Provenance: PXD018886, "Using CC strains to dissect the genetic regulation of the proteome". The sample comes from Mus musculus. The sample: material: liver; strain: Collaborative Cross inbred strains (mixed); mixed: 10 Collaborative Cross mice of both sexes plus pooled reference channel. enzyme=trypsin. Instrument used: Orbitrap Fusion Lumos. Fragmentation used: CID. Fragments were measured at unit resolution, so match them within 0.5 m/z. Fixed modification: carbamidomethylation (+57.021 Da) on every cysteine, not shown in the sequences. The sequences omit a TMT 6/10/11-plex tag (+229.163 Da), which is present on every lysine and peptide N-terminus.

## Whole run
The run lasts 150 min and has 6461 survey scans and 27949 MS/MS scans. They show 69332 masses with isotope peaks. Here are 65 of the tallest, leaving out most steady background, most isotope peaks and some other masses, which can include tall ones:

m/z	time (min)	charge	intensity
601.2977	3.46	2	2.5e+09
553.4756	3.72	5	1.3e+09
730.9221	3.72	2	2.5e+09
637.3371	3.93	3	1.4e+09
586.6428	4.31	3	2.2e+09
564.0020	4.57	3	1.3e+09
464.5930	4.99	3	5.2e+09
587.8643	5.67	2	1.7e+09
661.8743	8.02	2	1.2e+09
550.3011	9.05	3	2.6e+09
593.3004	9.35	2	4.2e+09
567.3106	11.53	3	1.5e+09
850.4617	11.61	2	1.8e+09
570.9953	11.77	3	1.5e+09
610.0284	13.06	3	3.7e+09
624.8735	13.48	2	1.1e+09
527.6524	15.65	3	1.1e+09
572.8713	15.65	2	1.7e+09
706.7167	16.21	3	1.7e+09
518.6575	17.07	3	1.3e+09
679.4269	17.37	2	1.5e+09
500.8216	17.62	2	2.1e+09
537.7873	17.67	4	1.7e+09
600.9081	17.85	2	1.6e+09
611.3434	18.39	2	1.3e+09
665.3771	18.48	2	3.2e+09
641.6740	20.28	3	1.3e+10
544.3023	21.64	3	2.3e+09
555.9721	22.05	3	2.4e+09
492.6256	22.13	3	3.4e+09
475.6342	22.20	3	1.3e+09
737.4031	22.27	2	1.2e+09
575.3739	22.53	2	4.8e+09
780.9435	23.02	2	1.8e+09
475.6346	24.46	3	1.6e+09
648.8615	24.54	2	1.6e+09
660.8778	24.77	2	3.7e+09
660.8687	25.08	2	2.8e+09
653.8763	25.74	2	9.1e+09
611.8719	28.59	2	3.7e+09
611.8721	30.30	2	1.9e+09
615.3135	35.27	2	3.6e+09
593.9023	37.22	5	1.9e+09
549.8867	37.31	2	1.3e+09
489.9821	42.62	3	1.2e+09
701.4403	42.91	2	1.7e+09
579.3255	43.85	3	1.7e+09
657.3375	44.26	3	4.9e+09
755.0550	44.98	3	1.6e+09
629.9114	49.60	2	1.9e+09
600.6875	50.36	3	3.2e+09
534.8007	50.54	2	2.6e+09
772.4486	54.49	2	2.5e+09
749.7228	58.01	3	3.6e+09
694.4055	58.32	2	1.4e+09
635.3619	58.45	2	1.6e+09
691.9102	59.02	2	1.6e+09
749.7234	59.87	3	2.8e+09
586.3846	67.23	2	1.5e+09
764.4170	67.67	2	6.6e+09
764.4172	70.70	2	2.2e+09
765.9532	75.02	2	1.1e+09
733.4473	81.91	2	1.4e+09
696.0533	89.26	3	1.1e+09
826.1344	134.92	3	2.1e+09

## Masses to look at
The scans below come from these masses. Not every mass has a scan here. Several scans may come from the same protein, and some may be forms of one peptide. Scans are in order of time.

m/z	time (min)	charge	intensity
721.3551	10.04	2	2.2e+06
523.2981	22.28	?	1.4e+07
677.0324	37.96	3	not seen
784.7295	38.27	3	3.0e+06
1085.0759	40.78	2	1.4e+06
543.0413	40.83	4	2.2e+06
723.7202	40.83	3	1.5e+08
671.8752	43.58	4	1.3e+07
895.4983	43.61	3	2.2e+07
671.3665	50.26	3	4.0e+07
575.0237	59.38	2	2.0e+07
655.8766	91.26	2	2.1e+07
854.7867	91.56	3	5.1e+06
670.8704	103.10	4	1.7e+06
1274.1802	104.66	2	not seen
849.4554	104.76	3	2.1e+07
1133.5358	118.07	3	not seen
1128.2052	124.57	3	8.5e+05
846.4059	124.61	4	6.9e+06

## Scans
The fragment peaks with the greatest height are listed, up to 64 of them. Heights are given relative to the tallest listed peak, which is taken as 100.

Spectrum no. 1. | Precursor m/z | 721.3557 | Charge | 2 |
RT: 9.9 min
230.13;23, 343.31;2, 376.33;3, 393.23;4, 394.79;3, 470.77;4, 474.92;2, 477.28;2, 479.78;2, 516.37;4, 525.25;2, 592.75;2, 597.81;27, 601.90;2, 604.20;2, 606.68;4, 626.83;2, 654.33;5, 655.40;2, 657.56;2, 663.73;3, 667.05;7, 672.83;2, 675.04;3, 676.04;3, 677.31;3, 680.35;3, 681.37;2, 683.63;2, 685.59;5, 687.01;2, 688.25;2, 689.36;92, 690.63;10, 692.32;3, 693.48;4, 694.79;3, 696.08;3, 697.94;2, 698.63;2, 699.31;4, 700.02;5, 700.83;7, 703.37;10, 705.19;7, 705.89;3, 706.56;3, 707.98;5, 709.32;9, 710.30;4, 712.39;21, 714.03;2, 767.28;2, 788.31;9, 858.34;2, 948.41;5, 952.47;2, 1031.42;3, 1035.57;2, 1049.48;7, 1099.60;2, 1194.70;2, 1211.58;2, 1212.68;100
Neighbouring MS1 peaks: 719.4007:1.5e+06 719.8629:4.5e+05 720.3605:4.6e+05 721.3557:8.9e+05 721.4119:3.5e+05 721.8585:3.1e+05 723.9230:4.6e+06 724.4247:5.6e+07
Best match: QVM(+15.99)ALCTYPN
Confidence: 99%
Fragment matches:
| m/z | ion |
|---|---|
| 230.13 | y2 |
| 393.23 | y3 |
| 654.33 | y5 |
| 655.40 | y5 13C |
| 657.56 | b4-H2O |
| 712.39 | precursor-H2O^2+ |
| 767.28 | y6 |
| 788.31 | b5 |
| 948.41 | b6 |
| 1031.42 | b7-H2O |
| 1049.48 | b7 |
| 1212.68 | b8 |

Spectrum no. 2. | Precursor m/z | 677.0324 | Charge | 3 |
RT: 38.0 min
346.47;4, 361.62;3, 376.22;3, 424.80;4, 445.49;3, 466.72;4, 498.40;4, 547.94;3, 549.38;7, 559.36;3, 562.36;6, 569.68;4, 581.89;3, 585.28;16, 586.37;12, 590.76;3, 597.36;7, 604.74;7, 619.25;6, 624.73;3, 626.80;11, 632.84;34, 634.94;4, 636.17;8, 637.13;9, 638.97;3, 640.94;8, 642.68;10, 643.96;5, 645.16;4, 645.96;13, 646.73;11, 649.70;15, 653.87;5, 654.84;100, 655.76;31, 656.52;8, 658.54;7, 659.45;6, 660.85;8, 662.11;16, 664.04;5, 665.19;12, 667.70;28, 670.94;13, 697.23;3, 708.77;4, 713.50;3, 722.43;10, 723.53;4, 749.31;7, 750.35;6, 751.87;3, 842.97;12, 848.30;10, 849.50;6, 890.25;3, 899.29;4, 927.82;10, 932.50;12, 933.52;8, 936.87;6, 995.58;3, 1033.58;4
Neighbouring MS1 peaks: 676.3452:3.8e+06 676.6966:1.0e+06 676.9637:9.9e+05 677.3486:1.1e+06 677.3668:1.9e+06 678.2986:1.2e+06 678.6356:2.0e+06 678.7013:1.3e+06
Best match: YQDLVM(+15.99)TPIHPALER isolated at M+1
Confidence: 90%
Fragment matches:
| m/z | ion |
|---|---|
| 466.72 | y8^2+ |
| 585.28 | y5 |
| 590.76 | y10^2+ |
| 619.25 | b3-NH3 |
| 636.17 | b3 |
| 670.94 | precursor-H2O^3+ |
| 722.43 | y6 or b10^2+ |
| 749.31 | b4 |
| 848.30 | b5 |
| 927.82 | b14^2+ |
| 932.50 | y8 |
| 933.52 | y8 13C |
| 995.58 | b6 |
| 1033.58 | y9 |

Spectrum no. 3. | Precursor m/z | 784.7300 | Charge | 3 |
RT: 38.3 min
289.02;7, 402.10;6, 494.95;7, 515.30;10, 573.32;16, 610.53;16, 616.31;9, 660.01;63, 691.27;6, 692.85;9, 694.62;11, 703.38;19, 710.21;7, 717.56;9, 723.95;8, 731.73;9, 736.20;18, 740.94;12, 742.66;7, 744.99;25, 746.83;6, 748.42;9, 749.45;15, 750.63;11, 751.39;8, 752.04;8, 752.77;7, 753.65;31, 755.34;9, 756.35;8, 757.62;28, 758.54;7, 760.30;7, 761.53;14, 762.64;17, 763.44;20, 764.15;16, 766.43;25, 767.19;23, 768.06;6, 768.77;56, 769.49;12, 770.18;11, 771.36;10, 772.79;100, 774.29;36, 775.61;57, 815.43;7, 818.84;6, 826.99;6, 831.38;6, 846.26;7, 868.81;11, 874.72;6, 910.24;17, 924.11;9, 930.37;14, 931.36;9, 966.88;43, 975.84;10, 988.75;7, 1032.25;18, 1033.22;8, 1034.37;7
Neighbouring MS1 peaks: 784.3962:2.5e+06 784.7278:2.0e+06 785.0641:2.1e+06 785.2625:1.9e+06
Best match: unknown

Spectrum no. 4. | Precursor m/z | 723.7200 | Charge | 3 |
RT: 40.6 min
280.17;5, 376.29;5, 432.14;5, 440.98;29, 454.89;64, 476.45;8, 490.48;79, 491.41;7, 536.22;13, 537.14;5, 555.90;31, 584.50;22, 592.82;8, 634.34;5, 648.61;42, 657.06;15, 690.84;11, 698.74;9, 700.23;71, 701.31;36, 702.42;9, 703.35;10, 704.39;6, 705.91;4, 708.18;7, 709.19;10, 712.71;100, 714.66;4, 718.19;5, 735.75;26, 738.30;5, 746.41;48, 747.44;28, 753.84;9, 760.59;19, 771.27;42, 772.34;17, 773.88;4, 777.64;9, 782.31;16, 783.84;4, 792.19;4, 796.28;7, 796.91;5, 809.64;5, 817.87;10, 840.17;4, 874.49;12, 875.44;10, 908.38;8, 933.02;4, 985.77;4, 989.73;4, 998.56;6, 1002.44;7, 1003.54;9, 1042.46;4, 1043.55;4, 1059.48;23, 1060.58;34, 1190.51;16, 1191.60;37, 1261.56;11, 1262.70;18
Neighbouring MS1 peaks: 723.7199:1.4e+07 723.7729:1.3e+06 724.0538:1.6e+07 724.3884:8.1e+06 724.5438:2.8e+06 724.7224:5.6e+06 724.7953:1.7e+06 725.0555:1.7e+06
Best match: ANIGDAHAMGQQPITFLR
Confidence: 99%
Fragment matches:
| m/z | ion |
|---|---|
| 454.89 | b7^2+ |
| 490.48 | y13^3+ or b8^2+ |
| 536.22 | y4 |
| 537.14 | y4 13C |
| 555.90 | b9^2+ |
| 584.50 | b10^2+ |
| 648.61 | b11^2+ |
| 690.84 | y12-H2O^2+ |
| 700.23 | b5 |
| 701.31 | b5 13C |
| 703.35 | b12-H2O^2+ |
| 712.71 | b12^2+ |
| 735.75 | y13^2+ |
| 746.41 | y6 |
| 747.44 | y6 13C |
| 760.59 | b13^2+ |
| 771.27 | b6 |
| 772.34 | b6 13C |
| 783.84 | y14-H2O^2+ |
| 817.87 | b14^2+ |
| 874.49 | y7 |
| 908.38 | b7 |
| 1002.44 | y8 |
| 1042.46 | y9-NH3 |
| 1059.48 | y9 |
| 1190.51 | y10 |
| 1261.56 | y11 |

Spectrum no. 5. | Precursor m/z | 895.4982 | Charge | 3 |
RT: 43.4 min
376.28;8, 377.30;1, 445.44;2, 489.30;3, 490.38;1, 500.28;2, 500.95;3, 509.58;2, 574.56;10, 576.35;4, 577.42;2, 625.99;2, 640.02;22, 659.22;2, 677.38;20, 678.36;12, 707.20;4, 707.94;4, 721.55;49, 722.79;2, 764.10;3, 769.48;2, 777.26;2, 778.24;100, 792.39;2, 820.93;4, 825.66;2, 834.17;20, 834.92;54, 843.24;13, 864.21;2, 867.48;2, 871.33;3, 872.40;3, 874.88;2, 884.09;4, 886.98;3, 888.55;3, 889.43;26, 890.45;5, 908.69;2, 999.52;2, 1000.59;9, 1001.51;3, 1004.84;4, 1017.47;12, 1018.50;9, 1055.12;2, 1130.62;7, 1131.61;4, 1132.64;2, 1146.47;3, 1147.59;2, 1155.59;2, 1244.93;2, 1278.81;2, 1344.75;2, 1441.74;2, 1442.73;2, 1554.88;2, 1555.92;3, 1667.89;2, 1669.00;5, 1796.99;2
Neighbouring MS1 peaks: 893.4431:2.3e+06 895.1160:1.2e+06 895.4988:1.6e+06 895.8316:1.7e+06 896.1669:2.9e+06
Best match: KGGETSEMYLIQPDTSIK
Confidence: 99%
Fragment matches:
| m/z | ion |
|---|---|
| 376.28 | y1 |
| 377.30 | y1 13C |
| 489.30 | y2 |
| 490.38 | y2 13C |
| 574.56 | b7^2+ |
| 576.35 | y3 |
| 577.42 | y3 13C |
| 640.02 | b8^2+ |
| 677.38 | y4 |
| 721.55 | b9^2+ |
| 778.24 | b10^2+ |
| 792.39 | y5 |
| 834.17 | y12^2+ |
| 834.92 | b11^2+ |
| 872.40 | y6-NH3 |
| 889.43 | y6 |
| 890.45 | y6 13C |
| 999.52 | y7-H2O |
| 1000.59 | b6-H2O or y7-NH3 |
| 1017.47 | y7 |
| 1130.62 | y8 |
| 1131.61 | y8 13C |
| 1155.59 | b17^2+ |
| 1441.74 | b9 |
| 1667.89 | b11 |

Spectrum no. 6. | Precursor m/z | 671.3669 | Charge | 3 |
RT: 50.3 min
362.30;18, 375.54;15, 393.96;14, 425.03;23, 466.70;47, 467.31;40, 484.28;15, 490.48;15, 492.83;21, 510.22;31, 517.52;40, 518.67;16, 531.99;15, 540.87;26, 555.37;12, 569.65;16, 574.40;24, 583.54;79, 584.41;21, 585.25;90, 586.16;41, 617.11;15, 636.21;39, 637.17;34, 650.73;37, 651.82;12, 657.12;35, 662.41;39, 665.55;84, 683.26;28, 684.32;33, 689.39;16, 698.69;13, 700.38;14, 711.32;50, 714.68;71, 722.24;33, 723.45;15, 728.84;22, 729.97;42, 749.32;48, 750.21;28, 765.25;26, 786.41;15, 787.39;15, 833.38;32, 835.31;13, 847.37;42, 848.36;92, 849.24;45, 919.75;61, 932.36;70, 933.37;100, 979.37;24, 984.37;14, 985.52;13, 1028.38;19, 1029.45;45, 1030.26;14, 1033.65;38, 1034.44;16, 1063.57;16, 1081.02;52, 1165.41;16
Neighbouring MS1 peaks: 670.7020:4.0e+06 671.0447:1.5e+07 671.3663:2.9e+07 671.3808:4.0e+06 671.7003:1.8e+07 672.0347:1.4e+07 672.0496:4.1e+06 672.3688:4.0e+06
Best match: YQDLVMTPIHPALER
Confidence: 99%
Fragment matches:
| m/z | ion |
|---|---|
| 466.70 | y8^2+ |
| 517.52 | y9^2+ |
| 540.87 | b7^2+ or y14^3+ |
| 585.25 | y5 |
| 586.16 | y5 13C |
| 636.21 | b3 |
| 665.55 | precursor-H2O^3+ |
| 714.68 | b10^2+ |
| 722.24 | y6 |
| 749.32 | b4 |
| 750.21 | b4 13C |
| 835.31 | y7 |
| 848.36 | b5 |
| 849.24 | b5 13C |
| 919.75 | b14^2+ |
| 932.36 | y8 |
| 979.37 | b6 |

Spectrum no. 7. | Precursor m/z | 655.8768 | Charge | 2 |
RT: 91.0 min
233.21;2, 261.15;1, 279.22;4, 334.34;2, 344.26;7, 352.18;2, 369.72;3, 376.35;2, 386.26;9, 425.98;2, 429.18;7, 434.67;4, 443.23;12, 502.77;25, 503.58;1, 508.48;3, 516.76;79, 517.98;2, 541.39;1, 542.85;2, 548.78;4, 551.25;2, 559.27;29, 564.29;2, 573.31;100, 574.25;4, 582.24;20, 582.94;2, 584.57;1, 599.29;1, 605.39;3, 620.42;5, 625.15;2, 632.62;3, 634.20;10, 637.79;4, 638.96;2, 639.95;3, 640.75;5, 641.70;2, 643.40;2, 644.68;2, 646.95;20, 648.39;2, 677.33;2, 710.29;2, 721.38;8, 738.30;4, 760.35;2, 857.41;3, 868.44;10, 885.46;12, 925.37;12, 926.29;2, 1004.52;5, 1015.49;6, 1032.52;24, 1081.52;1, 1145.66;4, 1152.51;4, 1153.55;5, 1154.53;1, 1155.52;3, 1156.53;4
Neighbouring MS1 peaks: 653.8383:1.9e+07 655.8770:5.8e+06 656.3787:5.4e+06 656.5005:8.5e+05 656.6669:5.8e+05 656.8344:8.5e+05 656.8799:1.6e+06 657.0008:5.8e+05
Best match: RPPSAFFLF
Confidence: 99%
Fragment matches:
| m/z | ion |
|---|---|
| 279.22 | y2 |
| 386.26 | b1 |
| 443.23 | b6^2+ |
| 516.76 | b7^2+ |
| 573.31 | y4 |
| 574.25 | y4 13C |
| 646.95 | precursor-H2O^2+ |
| 721.38 | b5-NH3 |
| 738.30 | b5 |
| 868.44 | b6-NH3 |
| 885.46 | b6 |
| 925.37 | y8 |
| 926.29 | y8 13C |
| 1015.49 | b7-NH3 |
| 1032.52 | b7 |
| 1145.66 | b8 |

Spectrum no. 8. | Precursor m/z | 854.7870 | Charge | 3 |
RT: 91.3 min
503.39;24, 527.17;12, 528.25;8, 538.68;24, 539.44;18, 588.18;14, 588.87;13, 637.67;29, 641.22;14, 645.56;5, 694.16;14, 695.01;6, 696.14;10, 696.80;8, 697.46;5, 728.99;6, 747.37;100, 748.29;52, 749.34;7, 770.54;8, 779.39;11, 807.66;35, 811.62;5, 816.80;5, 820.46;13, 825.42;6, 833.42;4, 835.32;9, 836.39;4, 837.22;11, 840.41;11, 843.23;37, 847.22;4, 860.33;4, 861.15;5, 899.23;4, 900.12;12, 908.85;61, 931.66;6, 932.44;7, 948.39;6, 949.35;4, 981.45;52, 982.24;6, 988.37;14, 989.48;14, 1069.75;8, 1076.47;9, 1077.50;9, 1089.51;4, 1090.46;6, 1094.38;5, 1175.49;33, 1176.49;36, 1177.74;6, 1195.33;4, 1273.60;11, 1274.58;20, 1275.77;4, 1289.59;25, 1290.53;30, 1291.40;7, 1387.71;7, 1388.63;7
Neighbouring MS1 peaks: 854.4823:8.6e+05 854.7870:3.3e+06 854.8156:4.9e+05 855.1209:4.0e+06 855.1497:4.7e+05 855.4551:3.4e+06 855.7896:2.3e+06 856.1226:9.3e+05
Best match: EESLM(+15.99)LGAVNPSTGALPFQSLR
Confidence: 99%
Fragment matches:
| m/z | ion |
|---|---|
| 503.39 | y4 or b7^2+ |
| 588.87 | y11^2+ |
| 637.67 | y12^2+ |
| 694.16 | y13^2+ or b11^2+ |
| 747.37 | y6 |
| 748.29 | y6 13C |
| 770.54 | y15-H2O^2+ |
| 779.39 | y15^2+ |
| 807.66 | y16^2+ or b14-H2O^2+ |
| 835.32 | b5 |
| 836.39 | b5 13C |
| 860.33 | y7 |
| 908.85 | b16^2+ |
| 948.39 | b6 |
| 949.35 | b6 13C |
| 988.37 | y9 |
| 1076.47 | b8 |
| 1089.51 | y10 |
| 1175.49 | b9 |
| 1176.49 | y11 |
| 1273.60 | y12 |
| 1289.59 | b10 |
| 1387.71 | y13 |
| 1388.63 | y13 13C |

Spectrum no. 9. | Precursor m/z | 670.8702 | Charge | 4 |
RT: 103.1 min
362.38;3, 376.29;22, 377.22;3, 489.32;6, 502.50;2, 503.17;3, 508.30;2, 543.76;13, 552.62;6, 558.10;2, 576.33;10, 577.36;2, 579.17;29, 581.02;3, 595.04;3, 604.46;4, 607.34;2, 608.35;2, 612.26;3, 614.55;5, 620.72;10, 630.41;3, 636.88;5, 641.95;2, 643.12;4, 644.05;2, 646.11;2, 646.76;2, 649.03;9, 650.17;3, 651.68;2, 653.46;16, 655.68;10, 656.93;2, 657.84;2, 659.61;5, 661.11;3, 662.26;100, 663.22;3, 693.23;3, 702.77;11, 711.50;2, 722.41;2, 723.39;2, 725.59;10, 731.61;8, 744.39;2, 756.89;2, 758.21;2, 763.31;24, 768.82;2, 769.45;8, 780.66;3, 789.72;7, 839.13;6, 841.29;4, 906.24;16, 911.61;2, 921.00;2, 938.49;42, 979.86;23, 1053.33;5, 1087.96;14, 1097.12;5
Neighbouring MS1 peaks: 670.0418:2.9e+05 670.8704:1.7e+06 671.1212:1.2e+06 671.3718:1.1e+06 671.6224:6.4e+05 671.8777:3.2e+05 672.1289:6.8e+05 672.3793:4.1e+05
Best match: TPALGGDYVGVHPM(+15.99)GLFFSLK
Confidence: 98%
Fragment matches:
| m/z | ion |
|---|---|
| 376.29 | y1 |
| 377.22 | y1 13C |
| 489.32 | y2 |
| 576.33 | y3 |
| 577.36 | y3 13C |
| 581.02 | b10^2+ |
| 612.26 | b4 |
| 630.41 | b11^2+ |
| 711.50 | y10^2+ |
| 839.13 | y13^2+ |
| 841.29 | b7 |
| 906.24 | b16^2+ |
| 979.86 | b17^2+ |

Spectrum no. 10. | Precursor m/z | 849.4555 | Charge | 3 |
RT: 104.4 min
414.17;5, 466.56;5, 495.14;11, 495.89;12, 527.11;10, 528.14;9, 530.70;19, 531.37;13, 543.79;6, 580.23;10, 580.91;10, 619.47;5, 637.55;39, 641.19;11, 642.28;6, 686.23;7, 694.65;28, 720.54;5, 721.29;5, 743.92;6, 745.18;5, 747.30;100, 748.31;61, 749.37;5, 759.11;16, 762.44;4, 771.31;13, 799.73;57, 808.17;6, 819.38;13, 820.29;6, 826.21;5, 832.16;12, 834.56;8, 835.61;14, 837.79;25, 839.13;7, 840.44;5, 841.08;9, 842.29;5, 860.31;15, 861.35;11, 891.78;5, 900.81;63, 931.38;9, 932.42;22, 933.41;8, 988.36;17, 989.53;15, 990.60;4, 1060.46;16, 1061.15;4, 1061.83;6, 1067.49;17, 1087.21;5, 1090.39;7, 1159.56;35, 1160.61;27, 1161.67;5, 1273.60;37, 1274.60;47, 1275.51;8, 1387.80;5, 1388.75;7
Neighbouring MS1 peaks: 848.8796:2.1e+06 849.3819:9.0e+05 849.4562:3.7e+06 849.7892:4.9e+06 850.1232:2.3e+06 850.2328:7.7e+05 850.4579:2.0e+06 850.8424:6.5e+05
Relative to scan 8, this peptide measures about 15.99 Da lighter. The peaks in common include scan 8's y6, y7, y9, y12^2+ and y13. Moved by the same mass, divided by the ion's charge: that scan's b5 to 819.38, b6 to 932.42, b8 to 1060.46, b9 to 1159.56, b16^2+ to 900.81.
Best match: EESLMLGAVNPSTGALPFQSLR
Confidence: 90%
Fragment matches:
| m/z | ion |
|---|---|
| 530.70 | b8^2+ |
| 637.55 | y12^2+ |
| 694.65 | y13^2+ |
| 743.92 | y14^2+ |
| 747.30 | y6 |
| 748.31 | y6 13C |
| 819.38 | b5 |
| 820.29 | b5 13C |
| 860.31 | y7 |
| 900.81 | b16^2+ |
| 931.38 | y8 |
| 932.42 | b6 |
| 933.41 | b6 13C |
| 988.36 | y9 |
| 1060.46 | b8 |
| 1159.56 | b9 |
| 1160.61 | b9 13C |
| 1273.60 | y12 or b10 |
| 1387.80 | y13 |

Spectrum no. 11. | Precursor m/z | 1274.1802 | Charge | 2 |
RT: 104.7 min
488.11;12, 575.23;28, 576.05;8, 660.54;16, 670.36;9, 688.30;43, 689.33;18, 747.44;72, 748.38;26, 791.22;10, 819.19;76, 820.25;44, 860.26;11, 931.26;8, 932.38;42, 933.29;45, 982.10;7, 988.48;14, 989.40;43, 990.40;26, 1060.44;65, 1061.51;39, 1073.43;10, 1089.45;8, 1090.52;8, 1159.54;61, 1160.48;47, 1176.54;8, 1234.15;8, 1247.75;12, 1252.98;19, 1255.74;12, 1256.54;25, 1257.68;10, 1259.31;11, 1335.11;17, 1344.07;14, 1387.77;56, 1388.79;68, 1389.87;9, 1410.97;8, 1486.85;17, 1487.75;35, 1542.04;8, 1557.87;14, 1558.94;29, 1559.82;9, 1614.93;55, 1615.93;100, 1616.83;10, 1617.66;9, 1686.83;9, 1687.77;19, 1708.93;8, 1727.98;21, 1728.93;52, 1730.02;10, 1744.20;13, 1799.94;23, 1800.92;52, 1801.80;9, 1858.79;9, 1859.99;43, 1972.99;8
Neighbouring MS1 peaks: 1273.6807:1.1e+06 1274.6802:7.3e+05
Best match: EESLMLGAVNPSTGALPFQSLR isolated at M+1
Confidence: 98%
Fragment matches:
| m/z | ion |
|---|---|
| 488.11 | b2 |
| 575.23 | b3 |
| 576.05 | b3 13C |
| 670.36 | b4-H2O |
| 688.30 | b4 |
| 689.33 | b4 13C |
| 747.44 | y6 |
| 748.38 | y6 13C |
| 791.22 | a5 |
| 819.19 | b5 |
| 820.25 | b5 13C |
| 860.26 | y7 |
| 931.26 | y8 |
| 932.38 | b6 |
| 988.48 | y9 |
| 989.40 | b7 |
| 990.40 | b7 13C |
| 1060.44 | b8 |
| 1061.51 | b8 13C |
| 1089.45 | y10 |
| 1159.54 | b9 |
| 1160.48 | b9 13C |
| 1176.54 | y11 |
| 1255.74 | b10-H2O or y12-H2O |
| 1256.54 | b10-NH3 |
| 1257.68 | b10-NH3 13C |
| 1387.77 | y13 |
| 1486.85 | y14 |
| 1557.87 | y15 |
| 1558.94 | b13 |
| 1559.82 | b13 13C |
| 1614.93 | y16 |
| 1615.93 | b14 |
| 1616.83 | b14 13C |
| 1686.83 | b15 |
| 1727.98 | y17 |
| 1799.94 | b16 |
| 1858.79 | y18 |

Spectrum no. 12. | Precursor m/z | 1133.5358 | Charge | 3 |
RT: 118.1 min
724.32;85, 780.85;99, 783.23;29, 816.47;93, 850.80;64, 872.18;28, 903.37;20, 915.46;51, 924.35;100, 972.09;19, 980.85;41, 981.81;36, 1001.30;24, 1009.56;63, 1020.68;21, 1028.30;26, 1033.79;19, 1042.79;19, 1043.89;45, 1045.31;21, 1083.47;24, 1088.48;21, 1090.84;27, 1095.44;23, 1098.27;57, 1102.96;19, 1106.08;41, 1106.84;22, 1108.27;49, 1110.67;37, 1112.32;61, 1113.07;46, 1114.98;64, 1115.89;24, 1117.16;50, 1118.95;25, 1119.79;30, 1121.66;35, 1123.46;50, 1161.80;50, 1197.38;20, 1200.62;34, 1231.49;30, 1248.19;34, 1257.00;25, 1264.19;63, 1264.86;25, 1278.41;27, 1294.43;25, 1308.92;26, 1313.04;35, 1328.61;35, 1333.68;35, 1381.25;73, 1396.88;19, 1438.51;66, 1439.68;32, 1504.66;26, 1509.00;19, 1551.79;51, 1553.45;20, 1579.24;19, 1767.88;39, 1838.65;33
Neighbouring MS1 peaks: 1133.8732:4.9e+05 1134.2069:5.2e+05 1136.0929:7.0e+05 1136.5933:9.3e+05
Best match: PFGHDHLSAQQLASELGSFFQEEEM(+15.99)YR
Confidence: 90%
Fragment matches:
| m/z | ion |
|---|---|
| 724.32 | b11^2+ |
| 780.85 | b12^2+ |
| 783.23 | b5 |
| 816.47 | b13^2+ |
| 872.18 | y6 |
| 924.35 | b15^2+ |
| 980.85 | b16^2+ |
| 1009.56 | b17^2+ |
| 1033.79 | b7 |
| 1264.19 | b21^2+ |
| 1294.43 | y9 |
| 1308.92 | y22^2+ |
| 1328.61 | b22^2+ |
| 1438.51 | y11 |
| 1439.68 | y11 13C |
| 1551.79 | y12 |
| 1767.88 | y14 |
| 1838.65 | y15 |

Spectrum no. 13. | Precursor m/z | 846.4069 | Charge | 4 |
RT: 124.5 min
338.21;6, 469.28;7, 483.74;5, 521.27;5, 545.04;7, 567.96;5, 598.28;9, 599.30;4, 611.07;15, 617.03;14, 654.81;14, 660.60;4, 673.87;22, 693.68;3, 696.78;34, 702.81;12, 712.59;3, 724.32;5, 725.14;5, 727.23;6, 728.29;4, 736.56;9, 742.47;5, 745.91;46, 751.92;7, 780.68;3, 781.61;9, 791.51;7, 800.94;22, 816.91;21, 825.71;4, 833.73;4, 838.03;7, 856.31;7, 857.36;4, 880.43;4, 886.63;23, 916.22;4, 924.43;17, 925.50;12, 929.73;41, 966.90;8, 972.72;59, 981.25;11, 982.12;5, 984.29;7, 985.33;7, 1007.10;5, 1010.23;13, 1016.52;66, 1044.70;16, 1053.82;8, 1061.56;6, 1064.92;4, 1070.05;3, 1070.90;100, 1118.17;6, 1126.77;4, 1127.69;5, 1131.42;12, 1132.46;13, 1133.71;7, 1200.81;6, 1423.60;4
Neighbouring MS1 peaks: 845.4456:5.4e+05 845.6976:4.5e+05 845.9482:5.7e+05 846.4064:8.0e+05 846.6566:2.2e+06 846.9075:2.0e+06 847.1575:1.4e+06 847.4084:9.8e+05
Relative to scan 12, this peptide measures about 15.99 Da lighter. Shared peaks include that scan's b11^2+, b13^2+, b15^2+ and b16^2+. Moved by the same mass: scan 12's y6 to 856.31.
Best match: PFGHDHLSAQQLASELGSFFQEEEMYR
Confidence: 99%
Fragment matches:
| m/z | ion |
|---|---|
| 338.21 | y2 |
| 469.28 | y3 |
| 598.28 | y4 |
| 599.30 | y4 13C |
| 617.03 | b15^3+ |
| 702.81 | b18^3+ or y11-H2O^2+ |
| 724.32 | b11^2+ |
| 727.23 | y5 |
| 816.91 | b13^2+ |
| 856.31 | y6 |
| 857.36 | y6 13C |
| 924.43 | b15^2+ |
| 981.25 | b16^2+ |
| 984.29 | y7 |
| 1126.77 | b19^2+ |
| 1131.42 | y8 |
| 1132.46 | y19^2+ |

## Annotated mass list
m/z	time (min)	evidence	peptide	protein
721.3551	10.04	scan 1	QVM(+15.99)ALCTYPN	Gpt2
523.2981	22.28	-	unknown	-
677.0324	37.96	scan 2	YQDLVM(+15.99)TPIHPALER isolated at M+1	Acnat2
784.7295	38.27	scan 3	unknown	-
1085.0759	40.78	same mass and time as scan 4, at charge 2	ANIGDAHAMGQQPITFLR	Gpt2
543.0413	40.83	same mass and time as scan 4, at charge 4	ANIGDAHAMGQQPITFLR	Gpt2
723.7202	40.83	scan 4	ANIGDAHAMGQQPITFLR	Gpt2
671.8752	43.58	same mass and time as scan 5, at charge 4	KGGETSEMYLIQPDTSIK	Fgb
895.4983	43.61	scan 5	KGGETSEMYLIQPDTSIK	Fgb
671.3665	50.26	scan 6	YQDLVMTPIHPALER	Acnat2
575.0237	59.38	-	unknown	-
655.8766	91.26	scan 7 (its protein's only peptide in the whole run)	RPPSAFFLF	Hmgb1 (or a close relative) (rests on one peptide)
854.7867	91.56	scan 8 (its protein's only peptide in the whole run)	EESLM(+15.99)LGAVNPSTGALPFQSLR	Agmat (rests on one peptide)
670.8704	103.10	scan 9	TPALGGDYVGVHPM(+15.99)GLFFSLK	Acnat2 (or a close relative)
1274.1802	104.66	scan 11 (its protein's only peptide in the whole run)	EESLMLGAVNPSTGALPFQSLR isolated at M+1	Agmat (rests on one peptide)
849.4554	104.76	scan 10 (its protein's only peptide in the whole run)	EESLMLGAVNPSTGALPFQSLR	Agmat (rests on one peptide)
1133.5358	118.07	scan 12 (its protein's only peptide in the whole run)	PFGHDHLSAQQLASELGSFFQEEEM(+15.99)YR	H6pd (rests on one peptide)
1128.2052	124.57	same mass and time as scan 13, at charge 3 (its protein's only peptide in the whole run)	PFGHDHLSAQQLASELGSFFQEEEMYR	H6pd (rests on one peptide)
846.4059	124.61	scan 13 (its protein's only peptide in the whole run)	PFGHDHLSAQQLASELGSFFQEEEMYR	H6pd (rests on one peptide)

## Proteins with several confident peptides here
- Scans 1 and 4: 2 peptides of Alanine aminotransferase 2 (Gpt2, Q8BGT5). These scans cover residues 93-120 of its 522 residues.
- Scans 2, 6 and 9: 2 peptides of Acyl-coenzyme A amino acid N-acyltransferase 2 (Acnat2, Q8BGG9). These scans cover residues 64-84 and 270-284 of its 420 residues. 1 of the peptides could also come from a close relative.